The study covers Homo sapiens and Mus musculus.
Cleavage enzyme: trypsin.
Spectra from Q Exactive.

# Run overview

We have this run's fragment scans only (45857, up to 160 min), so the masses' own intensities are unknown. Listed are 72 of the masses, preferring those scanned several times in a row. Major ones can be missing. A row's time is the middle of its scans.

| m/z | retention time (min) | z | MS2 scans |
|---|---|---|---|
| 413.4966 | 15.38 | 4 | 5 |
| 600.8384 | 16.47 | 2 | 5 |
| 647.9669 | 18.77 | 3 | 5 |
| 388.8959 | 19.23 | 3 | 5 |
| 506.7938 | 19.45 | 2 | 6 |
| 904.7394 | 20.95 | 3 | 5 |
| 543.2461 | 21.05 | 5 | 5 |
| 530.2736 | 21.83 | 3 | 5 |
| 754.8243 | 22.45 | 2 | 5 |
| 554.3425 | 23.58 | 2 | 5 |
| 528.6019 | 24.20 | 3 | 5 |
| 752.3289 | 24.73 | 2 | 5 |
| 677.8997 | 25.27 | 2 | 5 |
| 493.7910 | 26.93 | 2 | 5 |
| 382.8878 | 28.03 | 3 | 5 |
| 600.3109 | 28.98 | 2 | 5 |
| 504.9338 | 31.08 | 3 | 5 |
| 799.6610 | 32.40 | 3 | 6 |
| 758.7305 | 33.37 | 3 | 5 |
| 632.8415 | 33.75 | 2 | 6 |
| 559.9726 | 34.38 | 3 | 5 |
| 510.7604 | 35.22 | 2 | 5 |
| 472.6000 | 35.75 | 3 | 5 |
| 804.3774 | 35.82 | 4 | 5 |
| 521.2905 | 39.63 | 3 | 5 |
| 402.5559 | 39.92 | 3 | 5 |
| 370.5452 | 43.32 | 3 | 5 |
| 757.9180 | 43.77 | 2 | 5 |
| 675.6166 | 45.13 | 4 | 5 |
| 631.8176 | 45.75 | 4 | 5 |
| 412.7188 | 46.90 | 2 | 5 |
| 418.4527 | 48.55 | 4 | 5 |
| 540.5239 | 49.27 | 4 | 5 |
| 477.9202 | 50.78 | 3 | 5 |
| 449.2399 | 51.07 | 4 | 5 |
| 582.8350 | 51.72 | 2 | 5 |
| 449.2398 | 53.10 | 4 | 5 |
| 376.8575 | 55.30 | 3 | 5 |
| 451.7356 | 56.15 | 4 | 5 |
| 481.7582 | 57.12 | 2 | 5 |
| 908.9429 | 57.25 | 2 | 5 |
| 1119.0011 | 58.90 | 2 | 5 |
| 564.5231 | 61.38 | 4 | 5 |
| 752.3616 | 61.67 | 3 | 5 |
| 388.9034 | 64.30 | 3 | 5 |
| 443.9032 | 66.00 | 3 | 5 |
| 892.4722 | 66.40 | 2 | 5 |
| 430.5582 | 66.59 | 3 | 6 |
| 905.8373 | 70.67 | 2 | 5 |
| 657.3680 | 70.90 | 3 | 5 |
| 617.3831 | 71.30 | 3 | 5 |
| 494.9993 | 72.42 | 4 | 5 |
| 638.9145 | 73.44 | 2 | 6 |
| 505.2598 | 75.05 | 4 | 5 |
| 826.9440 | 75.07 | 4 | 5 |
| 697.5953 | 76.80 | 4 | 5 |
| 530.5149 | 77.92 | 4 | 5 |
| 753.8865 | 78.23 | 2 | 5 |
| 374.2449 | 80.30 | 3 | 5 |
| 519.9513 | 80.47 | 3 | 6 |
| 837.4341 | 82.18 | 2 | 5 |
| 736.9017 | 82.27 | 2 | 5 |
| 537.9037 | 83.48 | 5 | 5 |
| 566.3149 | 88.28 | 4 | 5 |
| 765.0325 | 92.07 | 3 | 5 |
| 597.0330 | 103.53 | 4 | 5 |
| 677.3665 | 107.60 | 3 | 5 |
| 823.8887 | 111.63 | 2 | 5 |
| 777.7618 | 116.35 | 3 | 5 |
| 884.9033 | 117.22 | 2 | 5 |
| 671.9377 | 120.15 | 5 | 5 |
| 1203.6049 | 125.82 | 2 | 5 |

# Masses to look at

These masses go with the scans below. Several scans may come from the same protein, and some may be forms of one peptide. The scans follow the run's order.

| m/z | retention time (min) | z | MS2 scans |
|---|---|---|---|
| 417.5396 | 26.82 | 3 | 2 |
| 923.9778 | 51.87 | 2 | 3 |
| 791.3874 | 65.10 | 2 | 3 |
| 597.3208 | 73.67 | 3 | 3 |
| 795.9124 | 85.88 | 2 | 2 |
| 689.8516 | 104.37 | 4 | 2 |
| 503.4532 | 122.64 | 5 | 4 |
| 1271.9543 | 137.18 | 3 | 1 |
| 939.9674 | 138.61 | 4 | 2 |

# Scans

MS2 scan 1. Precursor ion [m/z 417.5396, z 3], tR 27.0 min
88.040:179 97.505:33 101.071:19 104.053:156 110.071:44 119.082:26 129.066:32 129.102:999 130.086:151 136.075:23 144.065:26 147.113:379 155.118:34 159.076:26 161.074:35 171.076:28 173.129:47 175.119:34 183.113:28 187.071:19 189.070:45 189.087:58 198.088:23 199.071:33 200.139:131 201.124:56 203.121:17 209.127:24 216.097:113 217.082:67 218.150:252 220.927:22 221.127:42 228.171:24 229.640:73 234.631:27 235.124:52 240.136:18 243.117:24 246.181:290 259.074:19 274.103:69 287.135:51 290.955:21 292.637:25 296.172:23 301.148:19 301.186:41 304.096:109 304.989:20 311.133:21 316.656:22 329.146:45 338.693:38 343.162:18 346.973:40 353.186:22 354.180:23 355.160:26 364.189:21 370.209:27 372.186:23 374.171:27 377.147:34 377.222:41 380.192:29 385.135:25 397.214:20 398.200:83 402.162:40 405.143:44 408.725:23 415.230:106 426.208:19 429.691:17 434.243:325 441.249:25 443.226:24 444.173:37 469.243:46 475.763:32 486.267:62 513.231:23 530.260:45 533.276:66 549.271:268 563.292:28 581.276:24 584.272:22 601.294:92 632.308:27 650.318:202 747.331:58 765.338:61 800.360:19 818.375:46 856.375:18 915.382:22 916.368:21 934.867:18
Candidates, best first:
  AKTNADTDGMVK: very high, 99%
From: Dihydrolipoyl dehydrogenase, mitochondrial (DLD, P09622)
Identified fragments: y1 147.113, y2 246.181, y3 377.222, y4 434.243, y5 549.271, y6 650.318, y7 765.338, b2 200.139, b3 301.186, b4 415.230, b5 486.267, b6 601.294, b6++ 301.148, y1-H2O 129.102, y1-NH3 130.086, y2-H2O 228.171, y6-H2O 632.308, y6-H2O++ 316.656, y7-H2O 747.331, y7-H2O++ 374.171, y8-H2O 818.375, y11-H2O++ 581.276, b2-NH3 183.113, b4-H2O 397.214, b4-NH3 398.200, b5-NH3 469.243, b5-H2O++ 234.631, b5-NH3++ 235.124, b6-NH3 584.272, b6-NH3++ 292.637, b7-NH3++ 343.162, b9-H2O 856.375, int AD-CO 159.076, int GM-CO 161.074, int AD 187.071, int GM 189.070, int DT-CO 189.087, int TN-H2O 198.088, int DT-H2O 199.071, int TN 216.097, int DT 217.082, int TDG 274.103, int TNA 287.135, int DGM 304.096, int TNAD 402.162, int TDGM 405.143, D immonium 88.040, M immonium 104.053

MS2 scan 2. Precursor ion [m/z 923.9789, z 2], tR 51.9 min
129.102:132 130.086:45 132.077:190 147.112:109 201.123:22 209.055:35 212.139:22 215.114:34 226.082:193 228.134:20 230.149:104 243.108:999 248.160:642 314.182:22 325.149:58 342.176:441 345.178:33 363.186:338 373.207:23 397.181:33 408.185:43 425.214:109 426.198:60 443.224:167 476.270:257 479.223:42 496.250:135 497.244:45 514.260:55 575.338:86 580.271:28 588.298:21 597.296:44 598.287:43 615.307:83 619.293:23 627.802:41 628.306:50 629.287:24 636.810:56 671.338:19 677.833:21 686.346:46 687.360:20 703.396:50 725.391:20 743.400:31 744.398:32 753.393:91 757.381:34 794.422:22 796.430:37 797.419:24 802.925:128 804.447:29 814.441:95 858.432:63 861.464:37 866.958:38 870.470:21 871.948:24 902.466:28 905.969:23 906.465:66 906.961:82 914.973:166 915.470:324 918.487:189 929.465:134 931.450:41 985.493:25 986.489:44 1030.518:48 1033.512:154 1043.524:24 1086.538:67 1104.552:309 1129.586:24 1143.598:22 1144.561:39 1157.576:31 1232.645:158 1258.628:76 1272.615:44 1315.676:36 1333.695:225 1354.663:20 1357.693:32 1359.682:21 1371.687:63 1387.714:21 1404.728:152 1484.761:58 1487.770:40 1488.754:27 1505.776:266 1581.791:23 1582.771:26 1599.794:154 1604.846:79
Candidates, best first:
  NQVTATKADGGTQVIDTK: very high, 99%
From: Dihydrolipoyl dehydrogenase, mitochondrial (DLD, P09622)
Identified fragments: y1 147.112, y2 248.160, y3 363.186, y4 476.270, y5 575.338, y6 703.396, y7 804.447, y8 861.464, y9 918.487, y10 1033.512, y11 1104.552, y12 1232.645, y13 1333.695, y14 1404.728, y15 1505.776, y15++ 753.393, y16 1604.846, y16++ 802.925, y17++ 866.958, b2 243.108, b3 342.176, b4 443.224, b5 514.260, b6 615.307, b7 743.400, b8 814.441, b9 929.465, b10 986.489, b12 1144.561, b13 1272.615, b13++ 636.810, b14 1371.687, b14++ 686.346, b15 1484.761, b16 1599.794, y1-H2O 129.102, y1-NH3 130.086, y2-H2O 230.149, y3-H2O 345.178, y11-H2O 1086.538, y13-H2O 1315.676, y14-NH3 1387.714, y15-H2O 1487.770, y15-NH3 1488.754, b2-NH3 226.082, b3-NH3 325.149, b4-H2O 425.214, b4-NH3 426.198, b5-H2O 496.250, b6-H2O 597.296, b6-NH3 598.287, b7-H2O 725.391, b8-H2O 796.430, b8-NH3 797.419, b13-H2O++ 627.802, b14-NH3 1354.663, b14-NH3++ 677.833, b16-H2O 1581.791, b16-NH3 1582.771, a2 215.114, a3 314.182, parent-H2O++ 914.973, parent-NH3++ 915.470, int VT 201.123, int QV 228.134, int VTAT 373.207, b13-H2O++ M+1 628.306

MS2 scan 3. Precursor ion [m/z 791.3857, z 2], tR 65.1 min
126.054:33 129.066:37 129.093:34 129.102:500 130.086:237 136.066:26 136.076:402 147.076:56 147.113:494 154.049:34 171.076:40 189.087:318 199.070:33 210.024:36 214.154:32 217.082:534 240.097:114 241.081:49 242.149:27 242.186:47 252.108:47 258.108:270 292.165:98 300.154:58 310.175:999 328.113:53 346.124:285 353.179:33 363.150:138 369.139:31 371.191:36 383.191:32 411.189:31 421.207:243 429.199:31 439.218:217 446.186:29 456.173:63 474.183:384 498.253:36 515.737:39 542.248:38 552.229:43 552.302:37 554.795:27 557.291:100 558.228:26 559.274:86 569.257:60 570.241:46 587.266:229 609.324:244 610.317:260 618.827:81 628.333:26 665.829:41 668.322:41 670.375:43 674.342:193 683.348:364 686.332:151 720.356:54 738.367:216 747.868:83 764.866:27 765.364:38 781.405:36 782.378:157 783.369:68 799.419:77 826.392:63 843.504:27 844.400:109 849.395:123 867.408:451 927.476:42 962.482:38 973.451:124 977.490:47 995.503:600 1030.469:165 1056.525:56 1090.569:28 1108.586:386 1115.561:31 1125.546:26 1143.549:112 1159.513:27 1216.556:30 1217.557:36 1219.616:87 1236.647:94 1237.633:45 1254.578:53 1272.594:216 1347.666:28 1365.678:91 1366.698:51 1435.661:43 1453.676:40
Candidates, best first:
  SEEQLKEEGIEYK: very high, 99%
From: Dihydrolipoyl dehydrogenase, mitochondrial (DLD, P09622)
Identified fragments: y1 147.113, y2 310.175, y3 439.218, y4 552.302, y5 609.324, y6 738.367, y7 867.408, y8 995.503, y8++ 498.253, y9 1108.586, y9++ 554.795, y10 1236.647, y10++ 618.827, y11 1365.678, y11++ 683.348, y12++ 747.868, b2 217.082, b3 346.124, b4 474.183, b5 587.266, b7 844.400, b8 973.451, b9 1030.469, b9++ 515.737, b10 1143.549, b11 1272.594, b12 1435.661, y1-H2O 129.102, y1-NH3 130.086, y2-H2O 292.165, y3-H2O 421.207, y6-H2O 720.356, y7-H2O 849.395, y8-H2O 977.490, y9-H2O 1090.569, y10-NH3 1219.616, y10-NH3++ 610.317, y11-H2O 1347.666, y11-H2O++ 674.342, b2-H2O 199.070, b3-H2O 328.113, b4-H2O 456.173, b5-H2O 569.257, b5-NH3 570.241, b7-H2O 826.392, b10-H2O 1125.546, b11-H2O 1254.578, a2 189.087, a4 446.186, a5 559.274, a10 1115.561, parent-H2O++ 782.378, int QL-CO 214.154, int EQ-H2O 240.097, int QL 242.149, int LK 242.186, int EQ 258.108, int EGI 300.154, int EQL-H2O 353.179, int EQL 371.191, int EEGI 429.199, Y immonium 136.076

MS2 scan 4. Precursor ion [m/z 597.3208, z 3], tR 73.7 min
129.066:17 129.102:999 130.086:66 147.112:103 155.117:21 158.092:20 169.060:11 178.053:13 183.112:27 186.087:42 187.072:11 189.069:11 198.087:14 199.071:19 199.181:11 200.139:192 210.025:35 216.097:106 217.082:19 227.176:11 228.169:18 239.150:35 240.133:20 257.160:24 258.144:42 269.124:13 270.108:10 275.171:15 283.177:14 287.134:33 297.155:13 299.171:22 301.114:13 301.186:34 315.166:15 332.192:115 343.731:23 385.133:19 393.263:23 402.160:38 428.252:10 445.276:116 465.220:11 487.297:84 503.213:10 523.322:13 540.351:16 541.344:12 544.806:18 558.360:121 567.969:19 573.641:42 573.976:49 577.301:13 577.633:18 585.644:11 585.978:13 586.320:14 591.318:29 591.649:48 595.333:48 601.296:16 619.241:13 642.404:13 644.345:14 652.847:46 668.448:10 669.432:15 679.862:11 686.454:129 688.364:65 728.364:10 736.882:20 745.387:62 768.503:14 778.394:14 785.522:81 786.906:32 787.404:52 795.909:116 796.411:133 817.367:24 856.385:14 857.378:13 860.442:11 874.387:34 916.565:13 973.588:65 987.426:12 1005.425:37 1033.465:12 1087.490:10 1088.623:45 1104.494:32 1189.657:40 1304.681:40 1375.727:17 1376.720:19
Compared with scan 1, the neutral mass is about 539.34 Da heavier. The peaks in common include that scan's b2, b3, b6 and y1. Moved by the same mass: that scan's y2 to 785.522 (y7 here), y3 to 916.565 (y8 here), y4 to 973.588 (y9 here), y6 to 1189.657 (y11 here), y7 to 1304.681 (y12 here).
Candidates, best first:
  AKTNADTDGMVKILGQK: very high, 99%
From: Dihydrolipoyl dehydrogenase, mitochondrial (DLD, P09622)
Identified fragments: y1 147.112, y2 275.171, y3 332.192, y4 445.276, y5 558.360, y6 686.454, y6++ 343.731, y7 785.522, y7++ 393.263, y8 916.565, y9 973.588, y9++ 487.297, y10++ 544.806, y11 1189.657, y11++ 595.333, y12 1304.681, y12++ 652.847, y13 1375.727, y13++ 688.364, y14++ 745.387, y15++ 795.909, y16+++ 573.641, b2 200.139, b3 301.186, b6 601.296, b8 817.367, b9 874.387, b10 1005.425, b10++ 503.213, b11 1104.494, y1-H2O 129.102, y1-NH3 130.086, y2-H2O 257.160, y2-NH3 258.144, y3-NH3 315.166, y4-NH3 428.252, y6-NH3 669.432, y7-NH3 768.503, y15-H2O++ 786.906, b2-NH3 183.112, b3-H2O 283.177, b9-H2O 856.385, b10-H2O 987.426, parent-H2O+++ 591.318, parent-NH3+++ 591.649, int NA-CO 158.092, int NA 186.087, int AD 187.072, int GM 189.069, int TN-H2O 198.087, int DT-H2O 199.071, int IL-CO 199.181, int TN 216.097, int DT 217.082, int IL 227.176, int VK 228.169, int TNA-H2O 269.124, int TNA 287.134, int LGQ 299.171, int NAD 301.114, int TNAD 402.160, y16+++ M+1 573.976, y15-H2O++ M+1 787.404, y15++ M+1 796.411, y13 M+1 1376.720

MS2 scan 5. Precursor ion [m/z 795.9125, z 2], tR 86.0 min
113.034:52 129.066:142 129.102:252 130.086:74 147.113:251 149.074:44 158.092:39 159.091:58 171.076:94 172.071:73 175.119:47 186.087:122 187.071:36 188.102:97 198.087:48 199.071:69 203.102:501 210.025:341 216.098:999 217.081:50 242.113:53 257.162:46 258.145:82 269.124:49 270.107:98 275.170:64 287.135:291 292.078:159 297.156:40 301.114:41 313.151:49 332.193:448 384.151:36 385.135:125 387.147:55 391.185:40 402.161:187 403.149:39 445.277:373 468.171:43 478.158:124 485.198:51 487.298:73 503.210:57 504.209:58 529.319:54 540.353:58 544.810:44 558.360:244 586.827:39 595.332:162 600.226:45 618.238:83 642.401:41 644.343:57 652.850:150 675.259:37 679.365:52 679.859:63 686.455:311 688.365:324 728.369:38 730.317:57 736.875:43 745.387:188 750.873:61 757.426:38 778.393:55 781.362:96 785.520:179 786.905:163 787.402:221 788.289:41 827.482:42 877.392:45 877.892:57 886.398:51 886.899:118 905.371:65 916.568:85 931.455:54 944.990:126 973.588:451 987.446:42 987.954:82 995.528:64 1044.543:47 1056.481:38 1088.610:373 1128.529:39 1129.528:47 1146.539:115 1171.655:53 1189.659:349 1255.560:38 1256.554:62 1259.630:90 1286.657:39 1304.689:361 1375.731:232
Compared with scan 4, this peptide measures about 199.13 Da lighter. Recurring here: scan 4's y10++, y11, y11++, y12, y12++, y13, y13++ and y14++. Moved by the same mass: that scan's b6 to 402.161 (b4 here), b8 to 618.238 (b6 here), b9 to 675.259 (b7 here), b11 to 905.371 (b9 here).
Candidates, best first:
  TNADTDGMVKILGQK: very high, 99%
From: Dihydrolipoyl dehydrogenase, mitochondrial (DLD, P09622)
Identified fragments: y1 147.113, y2 275.170, y3 332.193, y4 445.277, y5 558.360, y6 686.455, y7 785.520, y8 916.568, y9 973.588, y9++ 487.298, y10 1088.610, y10++ 544.810, y11 1189.659, y11++ 595.332, y12 1304.689, y12++ 652.850, y13 1375.731, y13++ 688.365, y14++ 745.387, b2 216.098, b3 287.135, b4 402.161, b5 503.210, b6 618.238, b7 675.259, b9 905.371, b11 1146.539, b12 1259.630, y1-H2O 129.102, y1-NH3 130.086, y2-H2O 257.162, y2-NH3 258.145, y11-H2O 1171.655, y11-NH3++ 586.827, y13-H2O++ 679.365, y13-NH3++ 679.859, y14-NH3++ 736.875, b2-H2O 198.087, b2-NH3 199.071, b3-H2O 269.124, b3-NH3 270.107, b4-H2O 384.151, b4-NH3 385.135, b5-H2O 485.198, b6-H2O 600.226, b8-H2O 788.289, b11-H2O 1128.529, b11-NH3 1129.528, a2 188.102, parent-H2O++ 786.905, parent-NH3++ 787.402, int NA-CO 158.092, int NA 186.087, int AD 187.071, int DT 217.081, int NAD 301.114

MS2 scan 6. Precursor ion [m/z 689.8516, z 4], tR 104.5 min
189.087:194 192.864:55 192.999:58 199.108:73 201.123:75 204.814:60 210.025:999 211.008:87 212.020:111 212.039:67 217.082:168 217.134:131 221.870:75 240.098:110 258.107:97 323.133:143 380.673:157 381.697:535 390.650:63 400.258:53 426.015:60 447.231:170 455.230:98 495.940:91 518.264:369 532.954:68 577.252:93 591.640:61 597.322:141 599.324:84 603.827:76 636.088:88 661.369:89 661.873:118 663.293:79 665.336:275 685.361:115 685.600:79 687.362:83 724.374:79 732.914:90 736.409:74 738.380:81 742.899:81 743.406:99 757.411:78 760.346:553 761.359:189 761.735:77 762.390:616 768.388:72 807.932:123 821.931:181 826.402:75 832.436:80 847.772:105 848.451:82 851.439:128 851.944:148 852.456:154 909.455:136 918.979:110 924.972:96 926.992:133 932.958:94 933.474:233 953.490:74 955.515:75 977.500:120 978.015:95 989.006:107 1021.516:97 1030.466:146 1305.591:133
Candidates, best first:
  SEEQLKEEGIEYKVGKFPFAANSR: very high, 99%
From: Dihydrolipoyl dehydrogenase, mitochondrial (DLD, P09622)
Identified fragments: y4 447.231, y5 518.264, y6 665.336, y7 762.390, y7++ 381.697, y8 909.455, y8++ 455.230, y11++ 597.322, y12++ 661.369, y13++ 742.899, y18++ 1021.516, y20+++ 761.735, b2 217.082, b9 1030.466, b7-H2O 826.402, b17-H2O++ 989.006, a2 189.087, parent-H2O++++ 685.361, parent-NH3++++ 685.600, y12++ M+1 661.873, y13++ M+1 743.406

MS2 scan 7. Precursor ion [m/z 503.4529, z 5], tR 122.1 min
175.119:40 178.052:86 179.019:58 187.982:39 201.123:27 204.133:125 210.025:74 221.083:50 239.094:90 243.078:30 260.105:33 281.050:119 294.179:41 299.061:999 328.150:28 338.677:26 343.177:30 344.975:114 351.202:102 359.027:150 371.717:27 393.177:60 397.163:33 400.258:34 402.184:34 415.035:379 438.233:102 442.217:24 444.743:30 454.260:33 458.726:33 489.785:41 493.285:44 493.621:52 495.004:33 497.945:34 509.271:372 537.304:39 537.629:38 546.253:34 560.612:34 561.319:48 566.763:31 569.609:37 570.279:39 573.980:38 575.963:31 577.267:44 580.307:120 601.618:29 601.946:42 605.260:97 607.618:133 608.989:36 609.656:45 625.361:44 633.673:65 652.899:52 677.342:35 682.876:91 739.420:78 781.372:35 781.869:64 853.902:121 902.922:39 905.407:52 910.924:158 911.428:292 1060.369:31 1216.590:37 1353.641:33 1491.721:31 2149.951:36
Candidates, best first:
  VC(cam)HAHPTLSEAFREANLAASFGK: very high, 99%
From: Dihydrolipoyl dehydrogenase, mitochondrial (DLD, P09622)
Identified fragments: y2 204.133, y3 351.202, y4 438.233, y5 509.271, y6 580.307, b2 260.105, b3 397.163, b5 605.260, b7++ 402.184, b8++ 458.726, b10++ 566.763, b15++ 853.902, b15+++ 569.609, b16++ 910.924, b16+++ 607.618, b7-H2O++ 393.177, a5 577.267, b16++ M+1 911.428

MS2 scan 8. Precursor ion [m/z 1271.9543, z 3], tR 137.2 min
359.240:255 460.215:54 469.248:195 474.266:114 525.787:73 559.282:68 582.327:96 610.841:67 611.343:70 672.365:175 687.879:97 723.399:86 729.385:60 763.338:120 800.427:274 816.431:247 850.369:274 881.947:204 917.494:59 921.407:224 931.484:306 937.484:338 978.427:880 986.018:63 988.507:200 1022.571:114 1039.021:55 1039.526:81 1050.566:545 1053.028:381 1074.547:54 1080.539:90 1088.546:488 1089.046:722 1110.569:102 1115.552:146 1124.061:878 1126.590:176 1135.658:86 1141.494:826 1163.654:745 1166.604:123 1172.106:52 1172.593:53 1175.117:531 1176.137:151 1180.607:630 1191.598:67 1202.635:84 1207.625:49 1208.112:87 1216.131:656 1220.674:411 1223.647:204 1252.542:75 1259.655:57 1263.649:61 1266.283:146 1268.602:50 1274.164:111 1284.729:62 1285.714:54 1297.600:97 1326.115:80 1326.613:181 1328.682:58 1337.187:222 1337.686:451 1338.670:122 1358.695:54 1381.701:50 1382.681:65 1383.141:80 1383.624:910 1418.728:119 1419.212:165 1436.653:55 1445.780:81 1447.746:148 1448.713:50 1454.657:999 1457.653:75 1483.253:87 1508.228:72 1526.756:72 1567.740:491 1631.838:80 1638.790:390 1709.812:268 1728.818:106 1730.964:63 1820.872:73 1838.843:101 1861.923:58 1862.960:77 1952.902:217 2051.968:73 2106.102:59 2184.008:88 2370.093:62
Candidates, best first:
  STDRVLGAHILGPGAGEMVNEAALALEYGASC(cam)EDIAR: very high, 99%
From: Dihydrolipoyl dehydrogenase, mitochondrial (DLD, P09622)
Identified fragments: y3 359.240, y4 474.266, y6 763.338, y7 850.369, y8 921.407, y9 978.427, y10 1141.494, y12 1383.624, y13 1454.657, y14 1567.740, y15 1638.790, y16 1709.812, y17 1838.843, y18 1952.902, y19 2051.968, y25++ 1297.600, y26++ 1326.115, b4 460.215, b5 559.282, b6 672.365, b7 729.385, b8 800.427, b9 937.484, b9++ 469.248, b10 1050.566, b10++ 525.787, b11 1163.654, b11++ 582.327, b12 1220.674, b12++ 610.841, b14++ 687.879, b15 1445.780, b15++ 723.399, b17 1631.838, b17++ 816.431, b18++ 881.947, b19++ 931.484, b20++ 988.507, b21++ 1053.028, b22++ 1088.546, b23++ 1124.061, b24++ 1180.607, b25++ 1216.131, b27++ 1337.187, b28++ 1418.728, y11-H2O 1252.542, y13-H2O 1436.653, y17-H2O 1820.872, b23-NH3++ 1115.552, b24-NH3++ 1172.106, b25-NH3++ 1207.625, b26-H2O++ 1263.649, b27-NH3++ 1328.682, a10 1022.571, a11 1135.658, parent-NH3+++ 1266.283, b12++ M+1 611.343, b22++ M+1 1089.046, y26++ M+1 1326.613, b27++ M+1 1337.686

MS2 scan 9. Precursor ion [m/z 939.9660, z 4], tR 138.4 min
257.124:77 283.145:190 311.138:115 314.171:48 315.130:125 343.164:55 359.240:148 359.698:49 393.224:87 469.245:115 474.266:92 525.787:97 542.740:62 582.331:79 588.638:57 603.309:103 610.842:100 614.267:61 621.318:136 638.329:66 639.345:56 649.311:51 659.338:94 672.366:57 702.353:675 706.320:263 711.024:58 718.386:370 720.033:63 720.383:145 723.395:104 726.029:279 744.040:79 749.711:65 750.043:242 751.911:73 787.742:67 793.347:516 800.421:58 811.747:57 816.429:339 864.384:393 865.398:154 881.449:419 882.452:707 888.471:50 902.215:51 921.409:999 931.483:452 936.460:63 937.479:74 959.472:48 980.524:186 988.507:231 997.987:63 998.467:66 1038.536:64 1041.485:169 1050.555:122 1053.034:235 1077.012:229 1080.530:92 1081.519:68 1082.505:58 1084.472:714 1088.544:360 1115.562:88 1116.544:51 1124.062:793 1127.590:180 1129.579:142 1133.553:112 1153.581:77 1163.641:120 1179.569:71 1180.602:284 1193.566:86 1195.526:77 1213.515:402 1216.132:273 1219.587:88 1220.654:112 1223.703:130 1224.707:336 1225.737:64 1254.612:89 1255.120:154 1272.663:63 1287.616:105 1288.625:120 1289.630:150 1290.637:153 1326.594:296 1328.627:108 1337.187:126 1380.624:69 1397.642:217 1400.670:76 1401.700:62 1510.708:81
Against scan 8, this peptide measures about 57.01 Da lighter. The peaks in common include that scan's b21++, b22++, b23++, b24++, b25++, b27++, y3 and y4. Shifted by that mass: scan 8's y6 to 706.320, y7 to 793.347, y8 to 864.384, y9 to 921.409, y10 to 1084.472.
Candidates, best first:
  STDRVLGAHILGPGAGEMVNEAALALEYGASCEDIAR: very high, 99%
From: Dihydrolipoyl dehydrogenase, mitochondrial (DLD, P09622)
Identified fragments: y3 359.240, y4 474.266, y5 603.309, y6 706.320, y7 793.347, y8 864.384, y9 921.409, y10 1084.472, y10++ 542.740, y11 1213.515, y12 1326.594, y13 1397.642, y14 1510.708, y19++ 997.987, b6 672.366, b8 800.421, b9 937.479, b9++ 469.245, b10 1050.555, b10++ 525.787, b11 1163.641, b11++ 582.331, b12++ 610.842, b15++ 723.395, b16++ 751.911, b17++ 816.429, b19++ 931.483, b19+++ 621.318, b20++ 988.507, b20+++ 659.338, b21++ 1053.034, b21+++ 702.353, b22++ 1088.544, b22+++ 726.029, b23++ 1124.062, b23+++ 749.711, b24++ 1180.602, b25++ 1216.132, b26++ 1272.663, b27++ 1337.187, y13-NH3 1380.624, b23-NH3++ 1115.562, int ALE 314.171, int NEA 315.130, int VNE 343.164

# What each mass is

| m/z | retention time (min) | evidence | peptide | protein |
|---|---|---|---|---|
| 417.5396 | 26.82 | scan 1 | AKTNADTDGMVK | DLD |
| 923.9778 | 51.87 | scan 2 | NQVTATKADGGTQVIDTK | DLD |
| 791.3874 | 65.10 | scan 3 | SEEQLKEEGIEYK | DLD |
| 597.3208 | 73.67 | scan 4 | AKTNADTDGMVKILGQK | DLD |
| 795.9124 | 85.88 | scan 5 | TNADTDGMVKILGQK | DLD |
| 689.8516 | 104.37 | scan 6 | SEEQLKEEGIEYKVGKFPFAANSR | DLD |
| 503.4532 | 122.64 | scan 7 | VC(cam)HAHPTLSEAFREANLAASFGK | DLD |
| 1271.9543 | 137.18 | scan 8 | STDRVLGAHILGPGAGEMVNEAALALEYGASC(cam)EDIAR | DLD |
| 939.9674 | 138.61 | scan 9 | STDRVLGAHILGPGAGEMVNEAALALEYGASCEDIAR | DLD |

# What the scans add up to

- Scans 1, 2, 3, 4, 5, 6, 7, 8 and 9: 8 peptides of Dihydrolipoyl dehydrogenase, mitochondrial (DLD, P09622). These scans cover residues 160-177 and 405-505 of its 509 residues.